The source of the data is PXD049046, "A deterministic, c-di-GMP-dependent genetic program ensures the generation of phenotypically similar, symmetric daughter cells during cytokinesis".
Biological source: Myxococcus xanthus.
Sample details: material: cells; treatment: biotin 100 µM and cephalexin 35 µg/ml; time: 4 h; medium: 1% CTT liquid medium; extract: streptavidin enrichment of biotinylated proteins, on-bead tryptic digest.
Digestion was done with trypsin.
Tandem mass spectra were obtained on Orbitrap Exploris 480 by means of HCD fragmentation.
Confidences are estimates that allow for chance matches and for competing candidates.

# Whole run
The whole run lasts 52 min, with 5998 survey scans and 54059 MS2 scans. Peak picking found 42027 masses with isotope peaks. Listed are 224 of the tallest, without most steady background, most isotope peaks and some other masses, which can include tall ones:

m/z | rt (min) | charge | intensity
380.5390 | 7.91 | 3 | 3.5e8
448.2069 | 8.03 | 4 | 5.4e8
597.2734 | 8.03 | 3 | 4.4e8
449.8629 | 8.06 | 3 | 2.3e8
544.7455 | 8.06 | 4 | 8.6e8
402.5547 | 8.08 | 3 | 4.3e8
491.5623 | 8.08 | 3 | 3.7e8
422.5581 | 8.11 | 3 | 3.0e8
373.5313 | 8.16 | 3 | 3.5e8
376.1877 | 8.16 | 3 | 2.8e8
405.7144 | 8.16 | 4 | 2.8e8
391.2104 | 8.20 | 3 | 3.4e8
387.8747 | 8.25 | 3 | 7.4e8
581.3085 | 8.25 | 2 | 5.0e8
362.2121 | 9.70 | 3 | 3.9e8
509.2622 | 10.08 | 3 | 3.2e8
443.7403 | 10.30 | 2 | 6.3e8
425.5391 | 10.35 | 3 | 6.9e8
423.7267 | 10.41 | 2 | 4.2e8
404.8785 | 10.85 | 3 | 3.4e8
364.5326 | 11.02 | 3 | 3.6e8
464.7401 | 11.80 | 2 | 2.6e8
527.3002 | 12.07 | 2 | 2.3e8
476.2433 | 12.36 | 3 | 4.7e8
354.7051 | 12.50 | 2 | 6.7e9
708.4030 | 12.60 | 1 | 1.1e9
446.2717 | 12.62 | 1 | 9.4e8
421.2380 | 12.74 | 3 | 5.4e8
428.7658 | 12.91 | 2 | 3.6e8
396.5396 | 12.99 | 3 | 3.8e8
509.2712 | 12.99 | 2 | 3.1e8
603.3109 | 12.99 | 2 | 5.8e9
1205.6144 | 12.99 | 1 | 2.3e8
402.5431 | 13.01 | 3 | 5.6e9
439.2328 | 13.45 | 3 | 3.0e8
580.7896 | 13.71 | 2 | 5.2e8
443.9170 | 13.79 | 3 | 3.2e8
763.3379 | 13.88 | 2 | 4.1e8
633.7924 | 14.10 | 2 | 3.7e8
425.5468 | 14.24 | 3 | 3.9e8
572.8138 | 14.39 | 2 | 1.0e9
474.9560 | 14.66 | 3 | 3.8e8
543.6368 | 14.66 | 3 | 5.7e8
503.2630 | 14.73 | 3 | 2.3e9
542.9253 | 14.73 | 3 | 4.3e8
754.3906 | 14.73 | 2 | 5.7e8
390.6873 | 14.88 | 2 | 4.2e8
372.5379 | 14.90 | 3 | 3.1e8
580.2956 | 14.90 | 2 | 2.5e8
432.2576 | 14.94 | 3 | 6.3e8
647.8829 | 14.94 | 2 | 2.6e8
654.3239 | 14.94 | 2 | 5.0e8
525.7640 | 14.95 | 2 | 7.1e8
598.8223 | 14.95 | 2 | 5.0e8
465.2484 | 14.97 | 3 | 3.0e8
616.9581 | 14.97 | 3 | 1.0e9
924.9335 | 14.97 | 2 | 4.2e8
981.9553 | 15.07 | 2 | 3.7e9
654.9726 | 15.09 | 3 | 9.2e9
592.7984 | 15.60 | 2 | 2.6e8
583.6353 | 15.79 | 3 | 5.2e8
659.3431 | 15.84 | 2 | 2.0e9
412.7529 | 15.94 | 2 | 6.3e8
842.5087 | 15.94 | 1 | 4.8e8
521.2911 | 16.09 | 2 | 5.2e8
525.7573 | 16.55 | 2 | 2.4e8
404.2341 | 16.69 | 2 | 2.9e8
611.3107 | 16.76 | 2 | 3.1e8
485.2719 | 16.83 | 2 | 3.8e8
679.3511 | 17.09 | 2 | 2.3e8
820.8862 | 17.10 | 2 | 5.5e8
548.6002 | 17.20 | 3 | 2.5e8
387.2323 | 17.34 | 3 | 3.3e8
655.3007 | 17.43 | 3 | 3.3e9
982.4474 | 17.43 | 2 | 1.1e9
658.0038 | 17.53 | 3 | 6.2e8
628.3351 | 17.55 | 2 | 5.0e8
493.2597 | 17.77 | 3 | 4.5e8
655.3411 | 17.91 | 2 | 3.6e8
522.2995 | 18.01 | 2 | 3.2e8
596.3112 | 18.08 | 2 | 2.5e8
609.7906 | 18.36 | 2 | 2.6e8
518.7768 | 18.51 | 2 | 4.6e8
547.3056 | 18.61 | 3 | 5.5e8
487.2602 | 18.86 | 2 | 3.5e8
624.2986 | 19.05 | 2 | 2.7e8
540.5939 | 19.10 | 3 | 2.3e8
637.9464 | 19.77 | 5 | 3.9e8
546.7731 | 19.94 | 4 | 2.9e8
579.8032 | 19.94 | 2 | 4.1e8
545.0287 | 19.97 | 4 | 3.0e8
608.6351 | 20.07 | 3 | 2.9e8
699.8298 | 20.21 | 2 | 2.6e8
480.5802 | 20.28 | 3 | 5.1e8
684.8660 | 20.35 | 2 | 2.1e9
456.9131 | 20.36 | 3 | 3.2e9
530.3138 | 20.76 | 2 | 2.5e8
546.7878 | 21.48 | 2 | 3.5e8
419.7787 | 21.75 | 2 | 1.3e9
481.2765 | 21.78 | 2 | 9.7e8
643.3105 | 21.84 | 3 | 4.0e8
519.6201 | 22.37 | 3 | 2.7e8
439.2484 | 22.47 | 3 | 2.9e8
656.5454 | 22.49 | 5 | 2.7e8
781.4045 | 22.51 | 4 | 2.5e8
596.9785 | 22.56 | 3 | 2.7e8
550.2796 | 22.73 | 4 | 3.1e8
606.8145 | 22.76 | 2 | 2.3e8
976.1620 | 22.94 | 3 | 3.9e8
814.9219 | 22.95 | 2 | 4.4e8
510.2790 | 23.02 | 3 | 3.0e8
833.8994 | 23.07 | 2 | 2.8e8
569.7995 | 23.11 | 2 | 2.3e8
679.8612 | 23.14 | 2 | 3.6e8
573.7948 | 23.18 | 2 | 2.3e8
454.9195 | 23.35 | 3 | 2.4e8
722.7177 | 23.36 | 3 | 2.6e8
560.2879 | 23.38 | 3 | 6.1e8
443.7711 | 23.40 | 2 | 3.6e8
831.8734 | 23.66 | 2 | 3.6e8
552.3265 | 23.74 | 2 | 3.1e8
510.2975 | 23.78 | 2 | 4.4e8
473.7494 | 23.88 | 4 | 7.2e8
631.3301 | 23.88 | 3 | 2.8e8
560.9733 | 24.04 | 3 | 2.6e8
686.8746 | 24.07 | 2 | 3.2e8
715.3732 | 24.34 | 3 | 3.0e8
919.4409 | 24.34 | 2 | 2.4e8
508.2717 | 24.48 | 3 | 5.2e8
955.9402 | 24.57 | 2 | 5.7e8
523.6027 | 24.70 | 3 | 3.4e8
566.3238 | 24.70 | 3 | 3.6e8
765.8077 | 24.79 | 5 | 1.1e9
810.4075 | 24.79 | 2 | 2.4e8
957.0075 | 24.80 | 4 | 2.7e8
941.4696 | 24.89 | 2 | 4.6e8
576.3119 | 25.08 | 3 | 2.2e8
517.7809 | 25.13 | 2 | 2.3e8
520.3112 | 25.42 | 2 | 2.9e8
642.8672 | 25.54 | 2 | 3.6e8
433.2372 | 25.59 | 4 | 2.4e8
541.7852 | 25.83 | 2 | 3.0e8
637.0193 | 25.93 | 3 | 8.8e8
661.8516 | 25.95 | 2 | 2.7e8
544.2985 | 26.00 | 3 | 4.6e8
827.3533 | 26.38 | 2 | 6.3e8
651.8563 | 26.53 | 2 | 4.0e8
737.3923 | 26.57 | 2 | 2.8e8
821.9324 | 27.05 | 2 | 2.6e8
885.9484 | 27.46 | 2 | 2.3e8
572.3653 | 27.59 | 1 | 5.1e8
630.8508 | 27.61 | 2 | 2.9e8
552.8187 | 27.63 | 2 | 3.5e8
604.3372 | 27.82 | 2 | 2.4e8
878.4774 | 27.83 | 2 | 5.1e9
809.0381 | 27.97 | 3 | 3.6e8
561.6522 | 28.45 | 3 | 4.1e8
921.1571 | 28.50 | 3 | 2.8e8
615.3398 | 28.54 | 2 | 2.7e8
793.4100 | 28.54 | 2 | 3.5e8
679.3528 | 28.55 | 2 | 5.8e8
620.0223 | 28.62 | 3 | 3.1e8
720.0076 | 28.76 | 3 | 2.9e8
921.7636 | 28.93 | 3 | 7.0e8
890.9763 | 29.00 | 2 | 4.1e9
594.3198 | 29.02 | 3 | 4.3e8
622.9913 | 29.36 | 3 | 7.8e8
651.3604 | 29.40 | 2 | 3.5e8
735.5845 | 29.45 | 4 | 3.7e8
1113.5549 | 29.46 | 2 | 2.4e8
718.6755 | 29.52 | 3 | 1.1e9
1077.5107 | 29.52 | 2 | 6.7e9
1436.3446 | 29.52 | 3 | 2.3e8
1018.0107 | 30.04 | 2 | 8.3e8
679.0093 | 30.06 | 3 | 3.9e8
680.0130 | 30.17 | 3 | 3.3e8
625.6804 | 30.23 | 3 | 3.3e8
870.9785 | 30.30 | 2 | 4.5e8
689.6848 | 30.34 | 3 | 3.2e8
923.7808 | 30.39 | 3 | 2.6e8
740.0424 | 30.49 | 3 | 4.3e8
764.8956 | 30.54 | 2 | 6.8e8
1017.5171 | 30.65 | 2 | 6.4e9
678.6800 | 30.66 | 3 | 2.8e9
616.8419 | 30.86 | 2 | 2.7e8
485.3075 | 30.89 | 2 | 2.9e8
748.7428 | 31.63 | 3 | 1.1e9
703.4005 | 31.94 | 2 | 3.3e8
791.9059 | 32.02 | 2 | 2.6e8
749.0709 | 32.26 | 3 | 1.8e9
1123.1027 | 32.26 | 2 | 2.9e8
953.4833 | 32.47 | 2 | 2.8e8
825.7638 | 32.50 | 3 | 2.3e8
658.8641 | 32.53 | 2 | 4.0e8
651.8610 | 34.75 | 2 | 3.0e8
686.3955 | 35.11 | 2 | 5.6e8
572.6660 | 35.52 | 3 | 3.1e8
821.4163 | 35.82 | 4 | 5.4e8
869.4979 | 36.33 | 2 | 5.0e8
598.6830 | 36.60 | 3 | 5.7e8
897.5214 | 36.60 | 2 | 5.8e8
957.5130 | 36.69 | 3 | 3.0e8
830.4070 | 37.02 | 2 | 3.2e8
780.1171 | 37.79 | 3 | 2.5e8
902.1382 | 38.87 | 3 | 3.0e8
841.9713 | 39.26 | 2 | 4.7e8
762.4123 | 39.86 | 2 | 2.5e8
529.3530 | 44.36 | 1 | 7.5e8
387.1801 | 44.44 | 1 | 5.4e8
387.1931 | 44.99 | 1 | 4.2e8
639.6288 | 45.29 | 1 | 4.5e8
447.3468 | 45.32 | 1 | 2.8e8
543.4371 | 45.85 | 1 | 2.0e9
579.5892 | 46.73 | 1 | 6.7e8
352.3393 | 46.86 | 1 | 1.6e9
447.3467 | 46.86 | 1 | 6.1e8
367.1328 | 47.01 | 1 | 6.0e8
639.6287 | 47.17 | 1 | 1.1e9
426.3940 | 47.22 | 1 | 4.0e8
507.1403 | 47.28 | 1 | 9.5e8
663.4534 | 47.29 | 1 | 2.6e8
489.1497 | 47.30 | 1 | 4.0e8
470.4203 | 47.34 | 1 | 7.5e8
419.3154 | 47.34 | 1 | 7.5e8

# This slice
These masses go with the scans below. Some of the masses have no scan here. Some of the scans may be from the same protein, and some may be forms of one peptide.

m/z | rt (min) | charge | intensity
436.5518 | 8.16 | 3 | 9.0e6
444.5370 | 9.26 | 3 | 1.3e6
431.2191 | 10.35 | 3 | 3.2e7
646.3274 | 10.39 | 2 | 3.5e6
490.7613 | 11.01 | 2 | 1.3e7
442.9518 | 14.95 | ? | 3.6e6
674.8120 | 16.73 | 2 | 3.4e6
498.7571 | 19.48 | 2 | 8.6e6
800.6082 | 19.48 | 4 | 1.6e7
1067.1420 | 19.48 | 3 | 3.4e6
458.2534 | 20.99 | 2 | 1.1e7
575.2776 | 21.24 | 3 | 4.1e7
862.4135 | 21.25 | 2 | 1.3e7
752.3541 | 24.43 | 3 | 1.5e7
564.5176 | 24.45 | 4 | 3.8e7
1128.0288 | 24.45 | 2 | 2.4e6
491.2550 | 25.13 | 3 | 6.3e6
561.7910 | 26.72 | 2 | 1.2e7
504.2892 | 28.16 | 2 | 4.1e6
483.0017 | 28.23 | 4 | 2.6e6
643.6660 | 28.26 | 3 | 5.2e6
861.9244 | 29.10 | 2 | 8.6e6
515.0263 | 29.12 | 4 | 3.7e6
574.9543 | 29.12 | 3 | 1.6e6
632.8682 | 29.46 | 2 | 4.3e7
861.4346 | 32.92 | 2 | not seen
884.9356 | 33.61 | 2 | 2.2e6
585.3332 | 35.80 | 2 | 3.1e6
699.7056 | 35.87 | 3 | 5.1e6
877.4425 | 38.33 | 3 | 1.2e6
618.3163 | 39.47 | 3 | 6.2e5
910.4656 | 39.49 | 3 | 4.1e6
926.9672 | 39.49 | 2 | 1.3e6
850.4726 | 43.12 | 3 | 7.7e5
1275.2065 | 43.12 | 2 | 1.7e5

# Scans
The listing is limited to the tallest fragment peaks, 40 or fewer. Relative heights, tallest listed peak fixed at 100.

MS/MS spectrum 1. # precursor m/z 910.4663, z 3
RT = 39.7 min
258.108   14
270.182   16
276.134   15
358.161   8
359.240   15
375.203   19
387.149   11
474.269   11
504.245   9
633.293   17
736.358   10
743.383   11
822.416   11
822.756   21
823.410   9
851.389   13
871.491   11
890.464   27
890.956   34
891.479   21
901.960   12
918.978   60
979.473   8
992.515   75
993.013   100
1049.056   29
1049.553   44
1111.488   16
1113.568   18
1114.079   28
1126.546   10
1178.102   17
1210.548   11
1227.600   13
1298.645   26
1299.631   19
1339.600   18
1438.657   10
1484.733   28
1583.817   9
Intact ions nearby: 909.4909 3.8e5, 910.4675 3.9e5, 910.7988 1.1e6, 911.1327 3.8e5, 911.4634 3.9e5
Labelled peaks:
- 359.240: y3
- 474.269: y4
- 736.358: y6
- 851.389: y7
- 979.473: y8
- 1126.546: y9
- 1227.600: y10
- 1298.645: y11
- 1484.733: y13
- 1583.817: y14
- 890.464: y16++
- 918.978: y17++
- 992.515: y18++
- 1049.056: y19++
- 1113.568: y20++
- 1178.102: y21++
- 375.203: b3
- 504.245: b4
- 633.293: b5
- 258.108: internal QE
- 276.134: internal FQ
- 387.149: internal QEE
- 993.013: y18++ isotope
- 1049.553: y19++ isotope
- 1114.079: y20++ isotope
Rank 1: VFQEEIFGPVVSVATFKDFDDAIR
Match probability: 99%

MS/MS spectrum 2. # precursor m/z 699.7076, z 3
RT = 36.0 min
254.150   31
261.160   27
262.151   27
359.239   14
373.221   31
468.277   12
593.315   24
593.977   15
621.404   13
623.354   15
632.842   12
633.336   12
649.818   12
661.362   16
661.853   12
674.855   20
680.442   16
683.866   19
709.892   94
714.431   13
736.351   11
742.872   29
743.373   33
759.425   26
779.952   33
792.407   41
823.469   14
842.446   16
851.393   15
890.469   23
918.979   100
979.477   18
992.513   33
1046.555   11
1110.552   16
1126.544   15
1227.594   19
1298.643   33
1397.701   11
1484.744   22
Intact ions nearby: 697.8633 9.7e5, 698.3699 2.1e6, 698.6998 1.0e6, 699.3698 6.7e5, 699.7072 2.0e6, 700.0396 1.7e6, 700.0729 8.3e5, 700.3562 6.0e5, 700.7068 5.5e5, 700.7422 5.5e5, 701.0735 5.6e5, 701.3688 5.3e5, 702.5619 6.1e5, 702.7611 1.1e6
Compared with scan 1, this peptide measures about 632.28 Da lighter. The peaks in common include that scan's y8, y9, y10, y11, y13, y16++, y17++ and y18++.
Labelled peaks:
- 359.239: y3
- 736.351: y6
- 851.393: y7
- 979.477: y8
- 1126.544: y9
- 1227.594: y10
- 1298.643: y11
- 649.818: y11++
- 1397.701: y12
- 1484.744: y13
- 742.872: y13++
- 792.407: y14++
- 890.469: y16++
- 593.977: y16+++
- 918.979: y17++
- 992.513: y18++
- 261.160: b2
- 254.150: internal GPV
- 743.373: y13++ isotope
Rank 1: IFGPVVSVATFKDFDDAIR
Match probability: 99%

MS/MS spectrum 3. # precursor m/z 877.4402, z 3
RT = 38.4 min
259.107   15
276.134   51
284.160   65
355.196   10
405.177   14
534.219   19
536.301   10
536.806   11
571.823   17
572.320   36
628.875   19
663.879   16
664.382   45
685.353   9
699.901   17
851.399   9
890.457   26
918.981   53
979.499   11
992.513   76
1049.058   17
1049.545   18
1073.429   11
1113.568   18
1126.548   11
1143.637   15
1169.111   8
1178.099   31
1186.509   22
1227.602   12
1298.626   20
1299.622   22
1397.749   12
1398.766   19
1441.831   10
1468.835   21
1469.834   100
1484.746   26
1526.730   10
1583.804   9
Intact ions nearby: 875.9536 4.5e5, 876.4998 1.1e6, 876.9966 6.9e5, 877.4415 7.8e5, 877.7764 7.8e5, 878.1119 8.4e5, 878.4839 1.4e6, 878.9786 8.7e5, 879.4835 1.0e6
Compared with scan 1, the neutral mass is about 99.08 Da lighter. Recurring here: scan 1's y11, y13, y14, y17++, y18++, y19++, y20++ and y21++. Moved by the same mass: that scan's b4 to 405.177 (b3 here), b5 to 534.219 (b4 here).
Labelled peaks:
- 979.499: y8
- 1126.548: y9
- 1227.602: y10
- 1298.626: y11
- 1484.746: y13
- 1583.804: y14
- 918.981: y17++
- 992.513: y18++
- 1049.058: y19++
- 1113.568: y20++
- 1178.099: y21++
- 276.134: b2
- 405.177: b3
- 534.219: b4
- 851.399: b7
- 890.457: b16++
- 1169.111: y21-H2O++
- 259.107: b2-NH3
- 1299.622: y11 isotope
Rank 1: FQEEIFGPVVSVATFKDFDDAIR
Match probability: 99%

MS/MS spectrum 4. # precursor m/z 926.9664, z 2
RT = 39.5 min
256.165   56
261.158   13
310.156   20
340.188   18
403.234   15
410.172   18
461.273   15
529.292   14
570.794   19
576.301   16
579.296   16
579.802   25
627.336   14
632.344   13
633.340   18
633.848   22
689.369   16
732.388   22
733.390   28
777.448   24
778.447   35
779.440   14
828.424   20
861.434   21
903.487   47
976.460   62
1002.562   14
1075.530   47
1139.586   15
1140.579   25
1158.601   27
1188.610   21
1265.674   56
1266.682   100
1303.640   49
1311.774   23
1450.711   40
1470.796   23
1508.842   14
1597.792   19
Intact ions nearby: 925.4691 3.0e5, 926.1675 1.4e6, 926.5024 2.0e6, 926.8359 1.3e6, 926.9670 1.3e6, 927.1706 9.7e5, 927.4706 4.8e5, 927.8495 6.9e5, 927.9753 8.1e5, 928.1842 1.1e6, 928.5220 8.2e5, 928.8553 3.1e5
Labelled peaks:
- 261.158: y2
- 461.273: y4
- 576.301: y5
- 732.388: y7
- 861.434: y8
- 976.460: y9
- 1075.530: y10
- 1188.610: y11
- 1303.640: y12
- 1450.711: y13
- 1597.792: y14
- 256.165: b3
- 403.234: b4
- 410.172: internal FFD
Rank 1: GVVFFDLVDEGVDSLNK
Match probability: 99%

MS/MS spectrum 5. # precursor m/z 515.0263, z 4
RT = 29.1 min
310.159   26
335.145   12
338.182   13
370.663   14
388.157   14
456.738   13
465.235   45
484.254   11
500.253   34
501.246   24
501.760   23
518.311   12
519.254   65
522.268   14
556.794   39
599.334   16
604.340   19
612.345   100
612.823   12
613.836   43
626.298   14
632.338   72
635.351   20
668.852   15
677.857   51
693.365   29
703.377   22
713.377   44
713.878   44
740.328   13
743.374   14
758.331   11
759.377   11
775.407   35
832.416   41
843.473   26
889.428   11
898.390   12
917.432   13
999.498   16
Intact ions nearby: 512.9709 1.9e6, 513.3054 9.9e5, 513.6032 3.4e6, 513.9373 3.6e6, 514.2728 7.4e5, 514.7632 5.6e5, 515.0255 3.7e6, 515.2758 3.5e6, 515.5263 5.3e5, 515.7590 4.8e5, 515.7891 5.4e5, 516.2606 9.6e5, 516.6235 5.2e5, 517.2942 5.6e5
Labelled peaks:
- 612.345: y5
- 775.407: y6
- 456.738: y7++
- 999.498: y8
- 500.253: y8++
- 556.794: y9++
- 677.857: y11++
- 713.377: y12++
- 519.254: b5
- 632.338: b6
- 703.377: b7
- 832.416: b8
- 668.852: y11-H2O++
- 501.246: b5-H2O
- 604.340: a6
- 338.182: internal ISH
- 713.878: y12++ isotope
Rank 1: KFDAGIAEIISHYPPDRK
Match probability: 99%

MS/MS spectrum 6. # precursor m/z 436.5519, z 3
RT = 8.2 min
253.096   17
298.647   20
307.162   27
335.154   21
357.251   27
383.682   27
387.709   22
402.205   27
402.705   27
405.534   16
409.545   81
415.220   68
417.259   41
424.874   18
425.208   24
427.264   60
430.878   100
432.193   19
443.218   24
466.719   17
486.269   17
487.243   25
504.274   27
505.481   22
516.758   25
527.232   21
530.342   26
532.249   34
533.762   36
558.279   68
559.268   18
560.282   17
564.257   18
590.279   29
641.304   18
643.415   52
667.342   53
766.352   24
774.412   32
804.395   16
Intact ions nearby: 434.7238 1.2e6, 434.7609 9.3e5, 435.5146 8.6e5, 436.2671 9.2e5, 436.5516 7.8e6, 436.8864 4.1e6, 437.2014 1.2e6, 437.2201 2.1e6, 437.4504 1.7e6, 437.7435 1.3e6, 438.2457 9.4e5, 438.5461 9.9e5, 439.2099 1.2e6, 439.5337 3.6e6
Labelled peaks:
- 504.274: y4
- 667.342: y5
- 804.395: y6
- 402.705: y6++
- 516.758: y8++
- 590.279: y9++
- 641.304: b5
- 466.719: b7++
- 486.269: y4-H2O
- 487.243: y4-NH3
- 558.279: y9-CH4SO++
- 415.220: precursor-CH4SO+++
- 430.878: precursor-NH3+++
Rank 1: KM[Oxidation]LDHYQQTK
Match probability: 99%

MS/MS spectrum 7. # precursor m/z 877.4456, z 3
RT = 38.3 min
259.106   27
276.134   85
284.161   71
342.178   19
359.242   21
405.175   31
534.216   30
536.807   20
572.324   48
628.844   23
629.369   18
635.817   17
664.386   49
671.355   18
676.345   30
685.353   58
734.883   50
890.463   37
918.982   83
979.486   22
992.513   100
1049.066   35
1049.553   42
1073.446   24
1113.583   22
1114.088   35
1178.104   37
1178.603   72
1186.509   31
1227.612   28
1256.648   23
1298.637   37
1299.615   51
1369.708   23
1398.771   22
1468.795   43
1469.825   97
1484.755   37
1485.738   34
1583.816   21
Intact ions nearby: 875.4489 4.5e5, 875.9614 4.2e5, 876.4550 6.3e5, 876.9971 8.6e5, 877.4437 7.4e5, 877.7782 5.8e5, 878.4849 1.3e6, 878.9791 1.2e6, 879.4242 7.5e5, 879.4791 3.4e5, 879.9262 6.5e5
Same precursor as scan 3 and at about the same time. Recurring here: scan 3's y11, y13, y14, y17++, y18++, y19++, y20++ and y21++.
Labelled peaks:
- 359.242: y3
- 979.486: y8
- 1227.612: y10
- 1298.637: y11
- 1484.755: y13
- 1583.816: y14
- 918.982: y17++
- 992.513: y18++
- 1049.066: y19++
- 1113.583: y20++
- 1178.104: y21++
- 276.134: b2
- 405.175: b3
- 534.216: b4
- 890.463: b16++
- 259.106: b2-NH3
- 1114.088: y20++ isotope
- 1178.603: y21++ isotope
Rank 1: FQEEIFGPVVSVATFKDFDDAIR
Match probability: 99%

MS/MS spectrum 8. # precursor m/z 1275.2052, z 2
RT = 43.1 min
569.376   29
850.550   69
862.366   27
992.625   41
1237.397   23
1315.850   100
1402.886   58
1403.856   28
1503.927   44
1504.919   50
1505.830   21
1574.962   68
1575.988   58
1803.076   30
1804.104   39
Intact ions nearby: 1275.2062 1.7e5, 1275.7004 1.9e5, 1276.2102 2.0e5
Labelled peaks:
- 569.376: y5
- 850.550: y8
- 992.625: y10
- 1315.850: y13
- 1402.886: y14
- 1503.927: y15
- 1574.962: y16
- 1803.076: y18
- 862.366: b8
- 1504.919: y15 isotope
Rank 1: MQSESLADIATSPLIAAPLAPLLAR
Match probability: 90%

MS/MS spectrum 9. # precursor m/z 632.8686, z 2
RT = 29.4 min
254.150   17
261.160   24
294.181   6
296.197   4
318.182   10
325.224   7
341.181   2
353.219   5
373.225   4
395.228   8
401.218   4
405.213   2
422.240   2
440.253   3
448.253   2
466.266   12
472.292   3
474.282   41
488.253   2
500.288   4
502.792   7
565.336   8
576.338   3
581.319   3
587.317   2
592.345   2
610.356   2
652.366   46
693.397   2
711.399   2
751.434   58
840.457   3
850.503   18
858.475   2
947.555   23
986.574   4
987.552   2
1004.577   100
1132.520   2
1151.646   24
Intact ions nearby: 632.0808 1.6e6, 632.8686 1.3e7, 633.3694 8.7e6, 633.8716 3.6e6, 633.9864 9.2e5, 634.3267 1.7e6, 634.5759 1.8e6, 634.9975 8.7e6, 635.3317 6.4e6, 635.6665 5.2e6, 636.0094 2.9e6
Compared with scan 2, this peptide measures about 832.38 Da lighter. Shared peaks include scan 2's b2. Shifted by that mass, divided by the ion's charge: that scan's y11 to 466.266 (y4 here), y12 to 565.336 (y5 here), y13 to 652.366 (y6 here), y16++ to 474.282 (y9++ here), y17++ to 502.792 (y10++ here).
Labelled peaks:
- 294.181: y2
- 395.228: y3
- 466.266: y4
- 565.336: y5
- 652.366: y6
- 751.434: y7
- 850.503: y8
- 947.555: y9
- 474.282: y9++
- 1004.577: y10
- 502.792: y10++
- 1151.646: y11
- 261.160: b2
- 318.182: b3
- 448.253: y4-H2O
- 986.574: y10-H2O
- 987.552: y10-NH3
- 254.150: internal GPV
- 296.197: internal PVV
- 353.219: internal GPVV
- 401.218: internal FGPV
Rank 1: IFGPVVSVATFK
Match probability: 99%

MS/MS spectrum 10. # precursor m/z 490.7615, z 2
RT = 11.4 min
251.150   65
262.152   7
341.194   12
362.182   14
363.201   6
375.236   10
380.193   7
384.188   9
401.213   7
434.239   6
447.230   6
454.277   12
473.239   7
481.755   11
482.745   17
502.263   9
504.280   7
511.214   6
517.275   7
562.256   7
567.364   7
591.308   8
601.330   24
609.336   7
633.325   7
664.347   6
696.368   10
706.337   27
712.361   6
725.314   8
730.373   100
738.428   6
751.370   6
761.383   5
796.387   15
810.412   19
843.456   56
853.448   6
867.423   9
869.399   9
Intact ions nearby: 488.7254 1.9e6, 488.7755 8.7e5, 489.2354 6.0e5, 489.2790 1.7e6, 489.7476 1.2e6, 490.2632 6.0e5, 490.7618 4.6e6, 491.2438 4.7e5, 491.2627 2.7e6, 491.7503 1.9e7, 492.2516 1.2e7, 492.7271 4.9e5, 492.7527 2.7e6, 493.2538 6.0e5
Labelled peaks:
- 401.213: y3
- 502.263: y4
- 601.330: y5
- 730.373: y6
- 843.456: y7
- 251.150: b2
- 380.193: b3
- 384.188: y3-NH3
- 712.361: y6-H2O
- 362.182: b3-H2O
- 481.755: precursor-H2O++
Rank 1: HLEVTPER
Match probability: 99%
Likely also present: EDGNILGHK/2 at m/z 491.75, with y3 341.194, y4 454.277, y5 567.364, y7 738.428, y8 853.448

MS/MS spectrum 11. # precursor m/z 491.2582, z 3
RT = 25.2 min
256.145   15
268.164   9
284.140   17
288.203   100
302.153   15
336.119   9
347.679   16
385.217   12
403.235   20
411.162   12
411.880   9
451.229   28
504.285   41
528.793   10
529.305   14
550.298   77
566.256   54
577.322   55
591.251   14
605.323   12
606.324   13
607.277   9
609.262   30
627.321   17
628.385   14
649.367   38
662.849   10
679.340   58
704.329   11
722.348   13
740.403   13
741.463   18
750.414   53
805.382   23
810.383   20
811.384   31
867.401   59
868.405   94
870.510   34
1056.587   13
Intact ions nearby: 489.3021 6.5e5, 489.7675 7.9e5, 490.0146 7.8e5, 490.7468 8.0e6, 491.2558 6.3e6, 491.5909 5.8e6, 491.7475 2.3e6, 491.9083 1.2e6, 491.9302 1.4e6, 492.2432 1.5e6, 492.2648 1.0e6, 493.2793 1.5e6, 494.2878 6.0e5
Labelled peaks:
- 529.305: y4
- 628.385: y5
- 741.463: y6
- 870.510: y7
- 1056.587: y8
- 528.793: y8++
- 577.322: y9++
- 385.217: y9+++
- 662.849: y11++
- 550.298: b9++
Rank 1: FGNPWEIVRPEK
Match probability: 90%
Not ruled out: TPHGDTITVFDLR - 5%
More than one peptide fits the precursor and some of the fragments.
Likely also present: LGMLDFER/2 at m/z 490.75, with b3 302.153, y3 451.229, y4 566.256, y5 679.340, y6 810.383, y7 867.401

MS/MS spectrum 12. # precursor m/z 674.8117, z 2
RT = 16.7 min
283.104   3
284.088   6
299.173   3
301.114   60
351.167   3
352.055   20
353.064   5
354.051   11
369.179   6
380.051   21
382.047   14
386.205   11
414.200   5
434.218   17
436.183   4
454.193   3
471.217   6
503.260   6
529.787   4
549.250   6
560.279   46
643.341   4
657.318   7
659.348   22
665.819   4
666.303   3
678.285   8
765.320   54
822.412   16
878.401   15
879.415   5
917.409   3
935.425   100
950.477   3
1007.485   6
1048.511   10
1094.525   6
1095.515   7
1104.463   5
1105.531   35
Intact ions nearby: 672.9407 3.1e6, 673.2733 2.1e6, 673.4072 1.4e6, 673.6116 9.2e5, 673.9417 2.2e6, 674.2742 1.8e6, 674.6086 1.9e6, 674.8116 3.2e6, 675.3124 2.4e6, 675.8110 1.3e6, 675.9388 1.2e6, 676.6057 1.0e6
Labelled peaks:
- 434.218: y4
- 549.250: y5
- 678.285: y6
- 765.320: y7
- 878.401: y8
- 935.425: y9
- 1048.511: y10
- 1105.531: y11
- 301.114: b3
- 414.200: b4
- 471.217: b5
- 917.409: y9-H2O
- 283.104: b3-H2O
- 284.088: b3-NH3
- 454.193: b5-NH3
- 386.205: a4
- 666.303: precursor-NH3++
- 299.173: internal QGI
Rank 1: DQGIGISEDGMAR
Match probability: 99%

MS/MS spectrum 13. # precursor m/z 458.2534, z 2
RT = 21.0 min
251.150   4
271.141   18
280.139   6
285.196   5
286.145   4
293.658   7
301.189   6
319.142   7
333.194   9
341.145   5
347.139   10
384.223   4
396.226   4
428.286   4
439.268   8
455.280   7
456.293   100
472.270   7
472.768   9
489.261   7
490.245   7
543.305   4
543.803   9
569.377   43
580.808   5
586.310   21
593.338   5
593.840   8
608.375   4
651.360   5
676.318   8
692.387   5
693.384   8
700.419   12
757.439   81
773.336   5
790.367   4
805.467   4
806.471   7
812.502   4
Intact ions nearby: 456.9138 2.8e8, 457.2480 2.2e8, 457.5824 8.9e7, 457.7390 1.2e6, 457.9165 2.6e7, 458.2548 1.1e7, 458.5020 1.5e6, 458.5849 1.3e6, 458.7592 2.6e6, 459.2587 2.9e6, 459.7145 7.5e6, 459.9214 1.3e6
Labelled peaks:
- 456.293: y4
- 569.377: y5
- 285.196: y5++
- 700.419: y6
- 757.439: y7
- 347.139: b4
- 439.268: y4-NH3
- 319.142: a4
Rank 1: SAGMLPALR
Match probability: 90%

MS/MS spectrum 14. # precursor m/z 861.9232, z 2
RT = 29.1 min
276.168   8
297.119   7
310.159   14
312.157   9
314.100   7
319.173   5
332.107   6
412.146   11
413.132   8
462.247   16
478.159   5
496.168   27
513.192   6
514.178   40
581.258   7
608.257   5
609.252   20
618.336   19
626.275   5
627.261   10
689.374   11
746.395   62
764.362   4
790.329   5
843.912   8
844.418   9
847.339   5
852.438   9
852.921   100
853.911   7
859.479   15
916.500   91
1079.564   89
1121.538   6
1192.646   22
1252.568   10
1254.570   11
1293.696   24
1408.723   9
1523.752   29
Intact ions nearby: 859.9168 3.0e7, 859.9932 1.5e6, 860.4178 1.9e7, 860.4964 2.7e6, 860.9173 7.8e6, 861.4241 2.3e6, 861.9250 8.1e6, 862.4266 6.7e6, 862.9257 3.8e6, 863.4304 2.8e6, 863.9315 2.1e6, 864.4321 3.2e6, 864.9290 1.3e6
Labelled peaks:
- 276.168: y2
- 462.247: y3
- 618.336: y5
- 689.374: y6
- 746.395: y7
- 859.479: y8
- 916.500: y9
- 1079.564: y10
- 1192.646: y11
- 1293.696: y12
- 1408.723: y13
- 1523.752: y14
- 297.119: b3-H2O
- 412.146: b4-H2O
- 413.132: b4-NH3
- 513.192: b5-H2O
- 514.178: b5-NH3
- 626.275: b6-H2O
- 627.261: b6-NH3
- 790.329: b7-NH3
- 847.339: b8-NH3
- 852.921: precursor-H2O++
- 314.100: internal N[Deamidated]DT-H2O
- 332.107: internal N[Deamidated]DT
Rank 1: QAN[Deamidated]DTLYGLGAGVWTR
Match probability: 98%

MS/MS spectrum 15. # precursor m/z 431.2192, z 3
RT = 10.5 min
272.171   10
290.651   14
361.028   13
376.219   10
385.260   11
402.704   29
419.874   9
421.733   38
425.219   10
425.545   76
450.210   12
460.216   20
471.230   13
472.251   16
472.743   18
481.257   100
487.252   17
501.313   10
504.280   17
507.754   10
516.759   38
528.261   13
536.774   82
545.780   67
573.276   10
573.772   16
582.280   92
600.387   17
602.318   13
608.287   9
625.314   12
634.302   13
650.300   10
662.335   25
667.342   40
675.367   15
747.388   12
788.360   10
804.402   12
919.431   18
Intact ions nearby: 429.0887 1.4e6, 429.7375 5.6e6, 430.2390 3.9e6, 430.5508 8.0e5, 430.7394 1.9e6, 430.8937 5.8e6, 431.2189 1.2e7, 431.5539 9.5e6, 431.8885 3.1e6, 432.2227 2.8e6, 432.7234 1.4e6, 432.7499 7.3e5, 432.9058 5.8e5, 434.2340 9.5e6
Against scan 6, the neutral mass is about 16.00 Da lighter. The peaks in common include that scan's y4, y5, y6, y6++ and y8++. Moved by the same mass, divided by the ion's charge: that scan's b5 to 625.314, y9++ to 582.280.
Labelled peaks:
- 376.219: y3
- 504.280: y4
- 667.342: y5
- 804.402: y6
- 402.704: y6++
- 919.431: y7
- 460.216: y7++
- 516.759: y8++
- 582.280: y9++
- 625.314: b5
- 573.276: b9++
- 487.252: y4-NH3
- 507.754: y8-H2O++
- 573.772: y9-NH3++
- 471.230: b4-NH3
- 608.287: b5-NH3
- 450.210: b7-NH3++
- 425.219: precursor-H2O+++
- 425.545: precursor-NH3+++
Rank 1: KMLDHYQQTK
Match probability: 99%

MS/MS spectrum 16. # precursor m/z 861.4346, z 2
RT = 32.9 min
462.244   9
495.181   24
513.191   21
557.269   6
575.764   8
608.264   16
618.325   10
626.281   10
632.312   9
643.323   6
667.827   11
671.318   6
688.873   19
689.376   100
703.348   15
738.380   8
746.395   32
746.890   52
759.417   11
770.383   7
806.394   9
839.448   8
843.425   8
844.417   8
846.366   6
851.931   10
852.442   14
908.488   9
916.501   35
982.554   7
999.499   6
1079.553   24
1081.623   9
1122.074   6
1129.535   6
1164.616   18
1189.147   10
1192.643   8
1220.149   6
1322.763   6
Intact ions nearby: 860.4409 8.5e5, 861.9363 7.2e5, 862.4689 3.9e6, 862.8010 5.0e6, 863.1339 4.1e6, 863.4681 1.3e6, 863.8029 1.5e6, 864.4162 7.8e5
Compared with scan 14, the neutral mass is about 0.98 Da lighter. Shared peaks include that scan's y3, y5, y6, y7, y9, y10 and y11.
Labelled peaks:
- 462.244: y3
- 618.325: y5
- 689.376: y6
- 746.395: y7
- 916.501: y9
- 1079.553: y10
- 1192.643: y11
- 513.191: b5-NH3
- 626.281: b6-NH3
- 846.366: b8-NH3
- 852.442: precursor-H2O++
Rank 1: QANDTLYGLGAGVWTR
Match probability: 90%

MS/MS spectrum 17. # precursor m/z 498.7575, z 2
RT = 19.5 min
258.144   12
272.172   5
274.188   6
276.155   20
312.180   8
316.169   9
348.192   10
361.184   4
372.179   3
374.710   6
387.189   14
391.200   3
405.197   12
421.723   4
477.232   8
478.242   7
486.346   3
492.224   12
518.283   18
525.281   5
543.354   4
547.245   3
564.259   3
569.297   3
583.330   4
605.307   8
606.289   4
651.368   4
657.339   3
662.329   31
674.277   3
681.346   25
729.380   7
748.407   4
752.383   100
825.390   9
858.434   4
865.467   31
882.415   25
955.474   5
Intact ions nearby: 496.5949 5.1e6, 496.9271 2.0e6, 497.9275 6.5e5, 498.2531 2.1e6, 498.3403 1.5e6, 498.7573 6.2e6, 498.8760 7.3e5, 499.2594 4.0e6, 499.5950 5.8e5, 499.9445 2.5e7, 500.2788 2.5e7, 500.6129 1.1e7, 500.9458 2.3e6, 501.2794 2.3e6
Labelled peaks:
- 276.155: y2
- 405.197: y3
- 518.283: y4
- 681.346: y5
- 752.383: y6
- 865.467: y7
- 316.169: b3
- 258.144: y2-H2O
- 387.189: y3-H2O
- 348.192: internal LAY
- 372.179: internal LEE
- 477.232: internal AYLE
Rank 1: MLAYLEEK
Match probability: 99%
Likely also present: LGYGIMDAR/2 at m/z 498.25, with y3 361.184, b4 391.200, y4 492.224, y5 605.307, y6 662.329, y7 825.390, y8 882.415

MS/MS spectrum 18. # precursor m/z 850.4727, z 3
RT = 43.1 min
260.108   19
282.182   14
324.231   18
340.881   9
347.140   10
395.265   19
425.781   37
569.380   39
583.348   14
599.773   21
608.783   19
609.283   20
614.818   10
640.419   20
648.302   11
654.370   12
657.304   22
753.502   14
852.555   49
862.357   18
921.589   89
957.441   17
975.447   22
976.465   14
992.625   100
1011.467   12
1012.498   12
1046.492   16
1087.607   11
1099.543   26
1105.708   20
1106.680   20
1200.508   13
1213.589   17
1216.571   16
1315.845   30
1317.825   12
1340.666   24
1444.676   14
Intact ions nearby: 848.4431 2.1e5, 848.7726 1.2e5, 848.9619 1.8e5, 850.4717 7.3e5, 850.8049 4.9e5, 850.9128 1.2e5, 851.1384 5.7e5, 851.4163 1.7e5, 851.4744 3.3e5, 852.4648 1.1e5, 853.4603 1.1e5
Same neutral mass as scan 8, at another charge and at about the same time. The peaks in common include scan 8's b8, y5, y10 and y13.
Labelled peaks:
- 569.380: y5
- 640.419: y6
- 753.502: y7
- 425.781: y8++
- 921.589: y9
- 992.625: y10
- 1105.708: y11
- 1315.845: y13
- 260.108: b2
- 347.140: b3
- 862.357: b8
- 975.447: b9
- 1046.492: b10
- 1444.676: b14
- 957.441: b9-H2O
- 1216.571: b12-H2O
- 282.182: internal APL
- 324.231: internal PLI
- 395.265: internal PLIA
Rank 1: MQSESLADIATSPLIAAPLAPLLAR
Match probability: 99%

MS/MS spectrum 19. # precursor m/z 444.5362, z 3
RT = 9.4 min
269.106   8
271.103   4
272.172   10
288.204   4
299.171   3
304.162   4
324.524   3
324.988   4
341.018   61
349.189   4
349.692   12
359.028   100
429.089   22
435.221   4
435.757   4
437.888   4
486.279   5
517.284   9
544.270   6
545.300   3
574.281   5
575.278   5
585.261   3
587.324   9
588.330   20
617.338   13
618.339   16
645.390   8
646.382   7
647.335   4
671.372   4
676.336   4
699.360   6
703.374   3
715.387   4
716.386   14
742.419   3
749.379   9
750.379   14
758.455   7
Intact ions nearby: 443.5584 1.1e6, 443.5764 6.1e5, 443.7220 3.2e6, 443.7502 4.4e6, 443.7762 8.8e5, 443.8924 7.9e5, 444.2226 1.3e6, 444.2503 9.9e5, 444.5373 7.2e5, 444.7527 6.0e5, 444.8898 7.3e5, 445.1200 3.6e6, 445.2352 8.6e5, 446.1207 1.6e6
Labelled peaks:
- 288.204: y2
- 545.300: y4
- 544.270: y8++
Rank 1: DEYNQHQELR
Match probability: 90%

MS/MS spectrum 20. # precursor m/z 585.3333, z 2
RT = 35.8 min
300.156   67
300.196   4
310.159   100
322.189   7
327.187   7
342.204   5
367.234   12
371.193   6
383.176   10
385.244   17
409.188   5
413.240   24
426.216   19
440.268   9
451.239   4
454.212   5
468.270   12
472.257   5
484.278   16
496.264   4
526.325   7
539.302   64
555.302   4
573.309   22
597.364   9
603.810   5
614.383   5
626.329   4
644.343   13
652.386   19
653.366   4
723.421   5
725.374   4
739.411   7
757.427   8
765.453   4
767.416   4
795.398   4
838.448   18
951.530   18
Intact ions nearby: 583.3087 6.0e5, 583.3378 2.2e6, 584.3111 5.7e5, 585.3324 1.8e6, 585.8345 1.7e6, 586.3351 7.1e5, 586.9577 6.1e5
Labelled peaks:
- 573.309: y3
- 644.343: y4
- 757.427: y5
- 300.156: b3
- 413.240: b4
- 526.325: b5
- 597.364: b6
- 951.530: b7
- 555.302: y3-H2O
- 626.329: y4-H2O
- 739.411: y5-H2O
- 385.244: a4
- 539.302: internal LAK[Biotin]
- 652.386: internal ILAK[Biotin]
Rank 1: LDAILAK[Biotin]LS
Match probability: 90%

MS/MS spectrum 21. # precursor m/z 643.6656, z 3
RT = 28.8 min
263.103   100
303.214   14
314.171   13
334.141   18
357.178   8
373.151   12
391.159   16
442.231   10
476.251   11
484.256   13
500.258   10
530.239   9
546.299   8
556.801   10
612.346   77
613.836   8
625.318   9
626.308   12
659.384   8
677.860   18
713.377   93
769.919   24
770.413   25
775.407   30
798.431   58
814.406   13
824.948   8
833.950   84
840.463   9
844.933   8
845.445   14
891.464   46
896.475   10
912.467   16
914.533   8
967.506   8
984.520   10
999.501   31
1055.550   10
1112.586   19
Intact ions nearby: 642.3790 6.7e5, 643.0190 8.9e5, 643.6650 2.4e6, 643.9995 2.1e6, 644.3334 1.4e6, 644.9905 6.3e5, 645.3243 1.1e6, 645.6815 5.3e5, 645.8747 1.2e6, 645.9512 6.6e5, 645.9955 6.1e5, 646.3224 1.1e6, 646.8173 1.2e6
Against scan 5, this peptide measures about 128.10 Da lighter. The peaks in common include that scan's y5, y6, y8, y8++, y9++, y11++ and y12++. Moved by the same mass: that scan's b5 to 391.159 (b4 here).
Labelled peaks:
- 303.214: y2
- 612.346: y5
- 775.407: y6
- 912.467: y7
- 999.501: y8
- 500.258: y8++
- 1112.586: y9
- 556.801: y9++
- 677.860: y11++
- 713.377: y12++
- 769.919: y13++
- 798.431: y14++
- 833.950: y15++
- 891.464: y16++
- 263.103: b2
- 334.141: b3
- 391.159: b4
- 824.948: y15-H2O++
- 373.151: b4-H2O
- 314.171: internal IAE
- 357.178: internal DAGI
Rank 1: FDAGIAEIISHYPPDRK
Match probability: 99%

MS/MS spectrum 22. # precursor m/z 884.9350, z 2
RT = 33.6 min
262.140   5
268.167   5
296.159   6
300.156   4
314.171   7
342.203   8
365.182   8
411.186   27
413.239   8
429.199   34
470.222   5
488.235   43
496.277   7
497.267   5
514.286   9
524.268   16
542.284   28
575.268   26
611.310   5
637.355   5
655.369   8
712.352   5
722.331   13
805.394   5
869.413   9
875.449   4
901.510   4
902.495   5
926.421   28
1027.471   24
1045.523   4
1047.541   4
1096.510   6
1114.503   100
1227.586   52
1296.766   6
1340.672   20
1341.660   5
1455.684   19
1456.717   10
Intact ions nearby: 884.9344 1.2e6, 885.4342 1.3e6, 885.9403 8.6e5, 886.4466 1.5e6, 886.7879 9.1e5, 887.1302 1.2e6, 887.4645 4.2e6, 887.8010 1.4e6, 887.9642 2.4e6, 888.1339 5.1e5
Labelled peaks:
- 262.140: y2
- 488.235: y4
- 575.268: y5
- 722.331: y6
- 869.413: y7
- 926.421: y8
- 1027.471: y9
- 1114.503: y10
- 1227.586: y11
- 1340.672: y12
- 1455.684: y13
- 314.171: b3
- 429.199: b4
- 542.284: b5
- 655.369: b6
- 1047.541: b10
- 470.222: y4-H2O
- 1096.510: y10-H2O
- 296.159: b3-H2O
- 411.186: b4-H2O
- 524.268: b5-H2O
- 637.355: b6-H2O
- 514.286: a5
- 300.156: internal ALD
- 342.203: internal LDL
- 413.239: internal ALDL
Rank 1: EALDLISTGFFSPEDK
Match probability: 99%

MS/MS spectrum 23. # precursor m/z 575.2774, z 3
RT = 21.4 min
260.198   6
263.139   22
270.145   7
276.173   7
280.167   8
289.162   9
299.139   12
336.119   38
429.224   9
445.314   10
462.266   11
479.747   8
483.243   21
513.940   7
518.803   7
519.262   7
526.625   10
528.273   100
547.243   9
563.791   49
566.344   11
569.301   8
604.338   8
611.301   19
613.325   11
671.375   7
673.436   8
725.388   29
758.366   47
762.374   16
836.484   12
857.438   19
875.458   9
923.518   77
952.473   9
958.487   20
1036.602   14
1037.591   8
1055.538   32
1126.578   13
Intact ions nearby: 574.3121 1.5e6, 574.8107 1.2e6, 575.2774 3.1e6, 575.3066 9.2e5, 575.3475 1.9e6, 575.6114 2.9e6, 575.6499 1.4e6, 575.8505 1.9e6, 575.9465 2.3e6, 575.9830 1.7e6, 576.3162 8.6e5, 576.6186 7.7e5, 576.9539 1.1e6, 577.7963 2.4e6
Labelled peaks:
- 289.162: y2
- 483.243: y4
- 611.301: y5
- 758.366: y6
- 857.438: y7
- 429.224: y7++
- 958.487: y8
- 479.747: y8++
- 1055.538: y9
- 528.273: y9++
- 1126.578: y10
- 563.791: y10++
- 613.325: y11++
- 336.119: b3
- 519.262: y9-H2O++
- 263.139: internal YV
- 270.145: internal APT
Rank 1: DGYYVAPTVFQGHNR
Match probability: 99%
Likely also present: ILSYIDIGKK/2 at m/z 575.35, with y4 445.314, y7 836.484, y8 923.518, y9 1036.602

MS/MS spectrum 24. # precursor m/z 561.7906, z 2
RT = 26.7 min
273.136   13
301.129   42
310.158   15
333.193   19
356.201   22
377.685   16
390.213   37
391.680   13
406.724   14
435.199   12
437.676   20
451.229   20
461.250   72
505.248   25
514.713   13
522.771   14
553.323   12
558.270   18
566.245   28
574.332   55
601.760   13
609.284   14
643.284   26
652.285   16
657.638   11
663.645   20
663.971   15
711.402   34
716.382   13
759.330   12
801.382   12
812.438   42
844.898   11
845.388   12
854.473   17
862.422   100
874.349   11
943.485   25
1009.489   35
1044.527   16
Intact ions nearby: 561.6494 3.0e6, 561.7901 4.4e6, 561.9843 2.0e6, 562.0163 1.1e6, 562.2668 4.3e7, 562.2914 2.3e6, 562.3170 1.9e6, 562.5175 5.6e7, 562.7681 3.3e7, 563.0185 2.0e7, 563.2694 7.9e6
Labelled peaks:
- 451.229: y3
- 862.422: y5
- 1009.489: y6
- 505.248: y6++
- 845.388: y5-NH3
Rank 1: LFGK[Biotin]FER
Match probability: 90%

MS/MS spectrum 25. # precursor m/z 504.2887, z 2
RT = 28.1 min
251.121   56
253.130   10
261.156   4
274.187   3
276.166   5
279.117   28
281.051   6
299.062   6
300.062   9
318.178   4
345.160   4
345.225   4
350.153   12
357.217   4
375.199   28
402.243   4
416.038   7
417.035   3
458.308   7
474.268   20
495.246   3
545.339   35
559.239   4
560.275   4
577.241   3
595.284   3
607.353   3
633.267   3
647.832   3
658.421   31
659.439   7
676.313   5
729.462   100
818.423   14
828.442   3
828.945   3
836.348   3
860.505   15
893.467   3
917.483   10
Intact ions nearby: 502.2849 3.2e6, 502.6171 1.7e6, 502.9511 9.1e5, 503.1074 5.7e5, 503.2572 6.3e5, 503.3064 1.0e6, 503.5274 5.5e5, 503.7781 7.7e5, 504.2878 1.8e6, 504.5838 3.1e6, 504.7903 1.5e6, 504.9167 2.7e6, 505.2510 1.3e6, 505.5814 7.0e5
Labelled peaks:
- 274.187: y2
- 345.225: y3
- 458.308: y4
- 545.339: y5
- 658.421: y6
- 729.462: y7
- 860.505: y8
- 279.117: b2
- 350.153: b3
- 251.121: a2
Rank 1: FMALSLAVR
Match probability: 99%
Likely also present: GMGTTFVC[Carbamidomethyl]LAVGGNK/3 at m/z 504.58, with y2 261.156, y3 318.178, y4 375.199, y5 474.268, y8 818.423, y9 917.483

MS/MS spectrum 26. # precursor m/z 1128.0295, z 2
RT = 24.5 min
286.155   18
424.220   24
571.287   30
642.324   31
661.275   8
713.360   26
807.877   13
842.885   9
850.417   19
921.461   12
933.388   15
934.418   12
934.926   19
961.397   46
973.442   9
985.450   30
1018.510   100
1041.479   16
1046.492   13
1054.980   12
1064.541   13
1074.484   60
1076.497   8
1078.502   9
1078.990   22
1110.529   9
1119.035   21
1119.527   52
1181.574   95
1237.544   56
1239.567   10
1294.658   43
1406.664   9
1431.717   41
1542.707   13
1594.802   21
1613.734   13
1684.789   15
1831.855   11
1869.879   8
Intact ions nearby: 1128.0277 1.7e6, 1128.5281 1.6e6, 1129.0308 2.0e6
Labelled peaks:
- 424.220: y4
- 571.287: y5
- 642.324: y6
- 713.360: y7
- 850.417: y8
- 921.461: y9
- 1018.510: y10
- 1181.574: y11
- 1294.658: y12
- 1431.717: y13
- 934.926: y16++
- 985.450: y17++
- 1078.502: y18++
- 286.155: b2
- 661.275: b5
- 961.397: b7
- 1074.484: b8
- 1237.544: b9
- 1542.707: b12
- 1613.734: b13
- 1684.789: b14
- 842.885: b14++
- 1831.855: b15
- 973.442: b17++
- 1054.980: b18++
- 1046.492: a8
- 1119.035: precursor-H2O++
- 1119.527: precursor-NH3++
Rank 1: VWTNC[Carbamidomethyl]YHIYPAHAAFGGYK
Match probability: 99%

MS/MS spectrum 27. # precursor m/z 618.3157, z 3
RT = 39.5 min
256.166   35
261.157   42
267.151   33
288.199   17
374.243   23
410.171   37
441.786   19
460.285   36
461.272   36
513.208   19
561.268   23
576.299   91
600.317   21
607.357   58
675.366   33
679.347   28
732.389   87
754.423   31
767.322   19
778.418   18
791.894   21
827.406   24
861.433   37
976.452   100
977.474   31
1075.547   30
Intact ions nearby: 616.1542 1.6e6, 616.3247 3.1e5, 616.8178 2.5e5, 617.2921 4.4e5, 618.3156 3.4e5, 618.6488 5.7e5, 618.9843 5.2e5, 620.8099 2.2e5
The same neutral mass as scan 4, at another charge and at about the same time. The peaks in common include that scan's b3, y2, y4, y5, y7, y8, y9 and y10.
Labelled peaks:
- 261.157: y2
- 374.243: y3
- 461.272: y4
- 576.299: y5
- 675.366: y6
- 732.389: y7
- 861.433: y8
- 976.452: y9
- 1075.547: y10
- 256.166: b3
- 778.418: b7
- 410.171: internal FFD
Rank 1: GVVFFDLVDEGVDSLNK
Match probability: 99%

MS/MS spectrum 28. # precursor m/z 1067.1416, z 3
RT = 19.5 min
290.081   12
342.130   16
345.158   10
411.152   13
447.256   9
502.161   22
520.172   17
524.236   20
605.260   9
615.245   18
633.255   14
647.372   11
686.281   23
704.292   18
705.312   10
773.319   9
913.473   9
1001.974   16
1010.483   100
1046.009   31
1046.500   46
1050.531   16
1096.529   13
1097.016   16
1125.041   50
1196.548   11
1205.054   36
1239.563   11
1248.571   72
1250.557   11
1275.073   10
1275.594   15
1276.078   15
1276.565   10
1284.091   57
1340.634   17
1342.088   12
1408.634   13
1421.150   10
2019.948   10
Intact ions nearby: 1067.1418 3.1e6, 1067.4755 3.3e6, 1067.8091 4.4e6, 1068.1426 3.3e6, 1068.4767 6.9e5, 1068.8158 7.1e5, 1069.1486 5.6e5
Labelled peaks:
- 447.256: y4
- 647.372: y6
- 913.473: y8
- 1050.531: y9
- 1408.634: y12
- 2019.948: y17
- 1010.483: y17++
- 1046.009: y18++
- 1096.529: y19++
- 1125.041: y20++
- 1205.054: y21++
- 1248.571: y22++
- 1284.091: y23++
- 1340.634: y24++
- 520.172: b4
- 633.255: b5
- 704.292: b6
- 1001.974: y17-NH3++
- 1196.548: y21-NH3++
- 1239.563: y22-H2O++
- 1275.073: y23-H2O++
- 1275.594: y23-NH3++
- 342.130: b3-H2O
- 502.161: b4-H2O
- 615.245: b5-H2O
- 686.281: b6-H2O
- 773.319: b7-H2O
- 605.260: a5
- 290.081: internal EC[Carbamidomethyl]
- 345.158: internal C[Carbamidomethyl]LA
Rank 1: ETEC[Carbamidomethyl]LASC[Carbamidomethyl]GTAPC[Carbamidomethyl]LQINEDHHESLTQAK
Match probability: 90%

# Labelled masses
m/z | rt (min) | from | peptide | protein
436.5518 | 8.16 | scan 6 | KM[Oxidation]LDHYQQTK | Aldehyde dehydrogenase family protein (Q1D2C8)
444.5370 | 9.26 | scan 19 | DEYNQHQELR | glgP
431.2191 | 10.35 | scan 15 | KMLDHYQQTK | Aldehyde dehydrogenase family protein (Q1D2C8)
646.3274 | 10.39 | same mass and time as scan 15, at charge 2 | KMLDHYQQTK | Aldehyde dehydrogenase family protein (Q1D2C8)
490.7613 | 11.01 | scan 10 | HLEVTPER | NAD(P)H-dependent oxidoreductase subunit E (A0A4Y6CAS2)
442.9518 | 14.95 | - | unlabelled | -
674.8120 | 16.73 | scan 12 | DQGIGISEDGMAR | histidine kinase (A0AAE6G6E6)
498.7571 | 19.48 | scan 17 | MLAYLEEK | NAD(P)H-dependent oxidoreductase subunit E (A0A4Y6CAS2)
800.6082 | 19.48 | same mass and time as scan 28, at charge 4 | ETEC[Carbamidomethyl]LASC[Carbamidomethyl]GTAPC[Carbamidomethyl]LQINEDHHESLTQAK | NAD(P)H-dependent oxidoreductase subunit E (A0A4Y6CAS2)
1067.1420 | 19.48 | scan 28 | ETEC[Carbamidomethyl]LASC[Carbamidomethyl]GTAPC[Carbamidomethyl]LQINEDHHESLTQAK | NAD(P)H-dependent oxidoreductase subunit E (A0A4Y6CAS2)
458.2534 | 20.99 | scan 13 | SAGMLPALR | NAD(P)H-dependent oxidoreductase subunit E (A0A4Y6CAS2)
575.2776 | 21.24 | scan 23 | DGYYVAPTVFQGHNR | Aldehyde dehydrogenase family protein (Q1D2C8)
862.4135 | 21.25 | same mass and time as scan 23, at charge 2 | DGYYVAPTVFQGHNR | Aldehyde dehydrogenase family protein (Q1D2C8)
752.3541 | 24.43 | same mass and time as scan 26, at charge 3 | VWTNC[Carbamidomethyl]YHIYPAHAAFGGYK | Aldehyde dehydrogenase family protein (Q1D2C8)
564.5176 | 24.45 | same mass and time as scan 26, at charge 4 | VWTNC[Carbamidomethyl]YHIYPAHAAFGGYK | Aldehyde dehydrogenase family protein (Q1D2C8)
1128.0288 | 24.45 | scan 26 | VWTNC[Carbamidomethyl]YHIYPAHAAFGGYK | Aldehyde dehydrogenase family protein (Q1D2C8)
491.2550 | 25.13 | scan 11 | FGNPWEIVRPEK | glgP
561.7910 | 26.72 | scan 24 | LFGK[Biotin]FER | histidine kinase (A0AAE6G6E6)
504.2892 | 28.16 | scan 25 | FMALSLAVR | glgP
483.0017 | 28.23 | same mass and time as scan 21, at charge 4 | FDAGIAEIISHYPPDRK | NAD(P)H-dependent oxidoreductase subunit E (A0A4Y6CAS2)
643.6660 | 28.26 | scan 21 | FDAGIAEIISHYPPDRK | NAD(P)H-dependent oxidoreductase subunit E (A0A4Y6CAS2)
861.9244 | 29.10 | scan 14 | QAN[Deamidated]DTLYGLGAGVWTR | Aldehyde dehydrogenase family protein (Q1D2C8)
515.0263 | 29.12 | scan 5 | KFDAGIAEIISHYPPDRK | NAD(P)H-dependent oxidoreductase subunit E (A0A4Y6CAS2)
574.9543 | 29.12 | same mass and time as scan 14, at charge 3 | QAN[Deamidated]DTLYGLGAGVWTR | Aldehyde dehydrogenase family protein (Q1D2C8)
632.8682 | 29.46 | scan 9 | IFGPVVSVATFK | Aldehyde dehydrogenase family protein (Q1D2C8)
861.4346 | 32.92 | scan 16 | QANDTLYGLGAGVWTR | Aldehyde dehydrogenase family protein (Q1D2C8)
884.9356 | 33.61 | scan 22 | EALDLISTGFFSPEDK | glgP
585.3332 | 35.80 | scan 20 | LDAILAK[Biotin]LS | NAD(P)H-dependent oxidoreductase subunit E (A0A4Y6CAS2)
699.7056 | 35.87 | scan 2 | IFGPVVSVATFKDFDDAIR | Aldehyde dehydrogenase family protein (Q1D2C8)
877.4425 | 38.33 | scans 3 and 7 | FQEEIFGPVVSVATFKDFDDAIR | Aldehyde dehydrogenase family protein (Q1D2C8)
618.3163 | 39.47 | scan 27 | GVVFFDLVDEGVDSLNK | DHHA1 domain-containing protein (Q1DAV3)
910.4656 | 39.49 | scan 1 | VFQEEIFGPVVSVATFKDFDDAIR | Aldehyde dehydrogenase family protein (Q1D2C8)
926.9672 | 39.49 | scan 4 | GVVFFDLVDEGVDSLNK | DHHA1 domain-containing protein (Q1DAV3)
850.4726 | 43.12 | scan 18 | MQSESLADIATSPLIAAPLAPLLAR | DHHA1 domain-containing protein (Q1DAV3)
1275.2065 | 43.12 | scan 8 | MQSESLADIATSPLIAAPLAPLLAR | DHHA1 domain-containing protein (Q1DAV3)

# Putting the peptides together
- Scans 1, 2, 3, 6, 7, 9, 14, 15, 16, 23 and 26: 8 peptides of Aldehyde dehydrogenase family protein (MXAN_5040, Q1D2C8). These scans cover residues 381-395, 398-437, 454-472 and 483-492 of its 506 residues.
- Scans 4, 8, 18 and 27: 2 peptides of DHHA1 domain-containing protein (MXAN_1985, Q1DAV3). These scans cover residues 203-227 and 244-260 of its 344 residues.
- Scans 5, 10, 13, 17, 20, 21 and 28: 7 peptides of NAD(P)H-dependent oxidoreductase subunit E (HNV28_31865, A0A4Y6CAS2). These scans cover residues 13-39, 59-66, 103-110 and 126-162 of its 162 residues.
- Scans 11, 19, 22 and 25: 4 peptides of Alpha-1,4 glucan phosphorylase (glgP, Q1D055). These scans cover residues 56-64, 189-200 and 730-755 of its 834 residues.
- Scans 12 and 24: 2 peptides of histidine kinase (BHS09_34985, A0AAE6G6E6). These scans cover residues 308-327 of its 386 residues.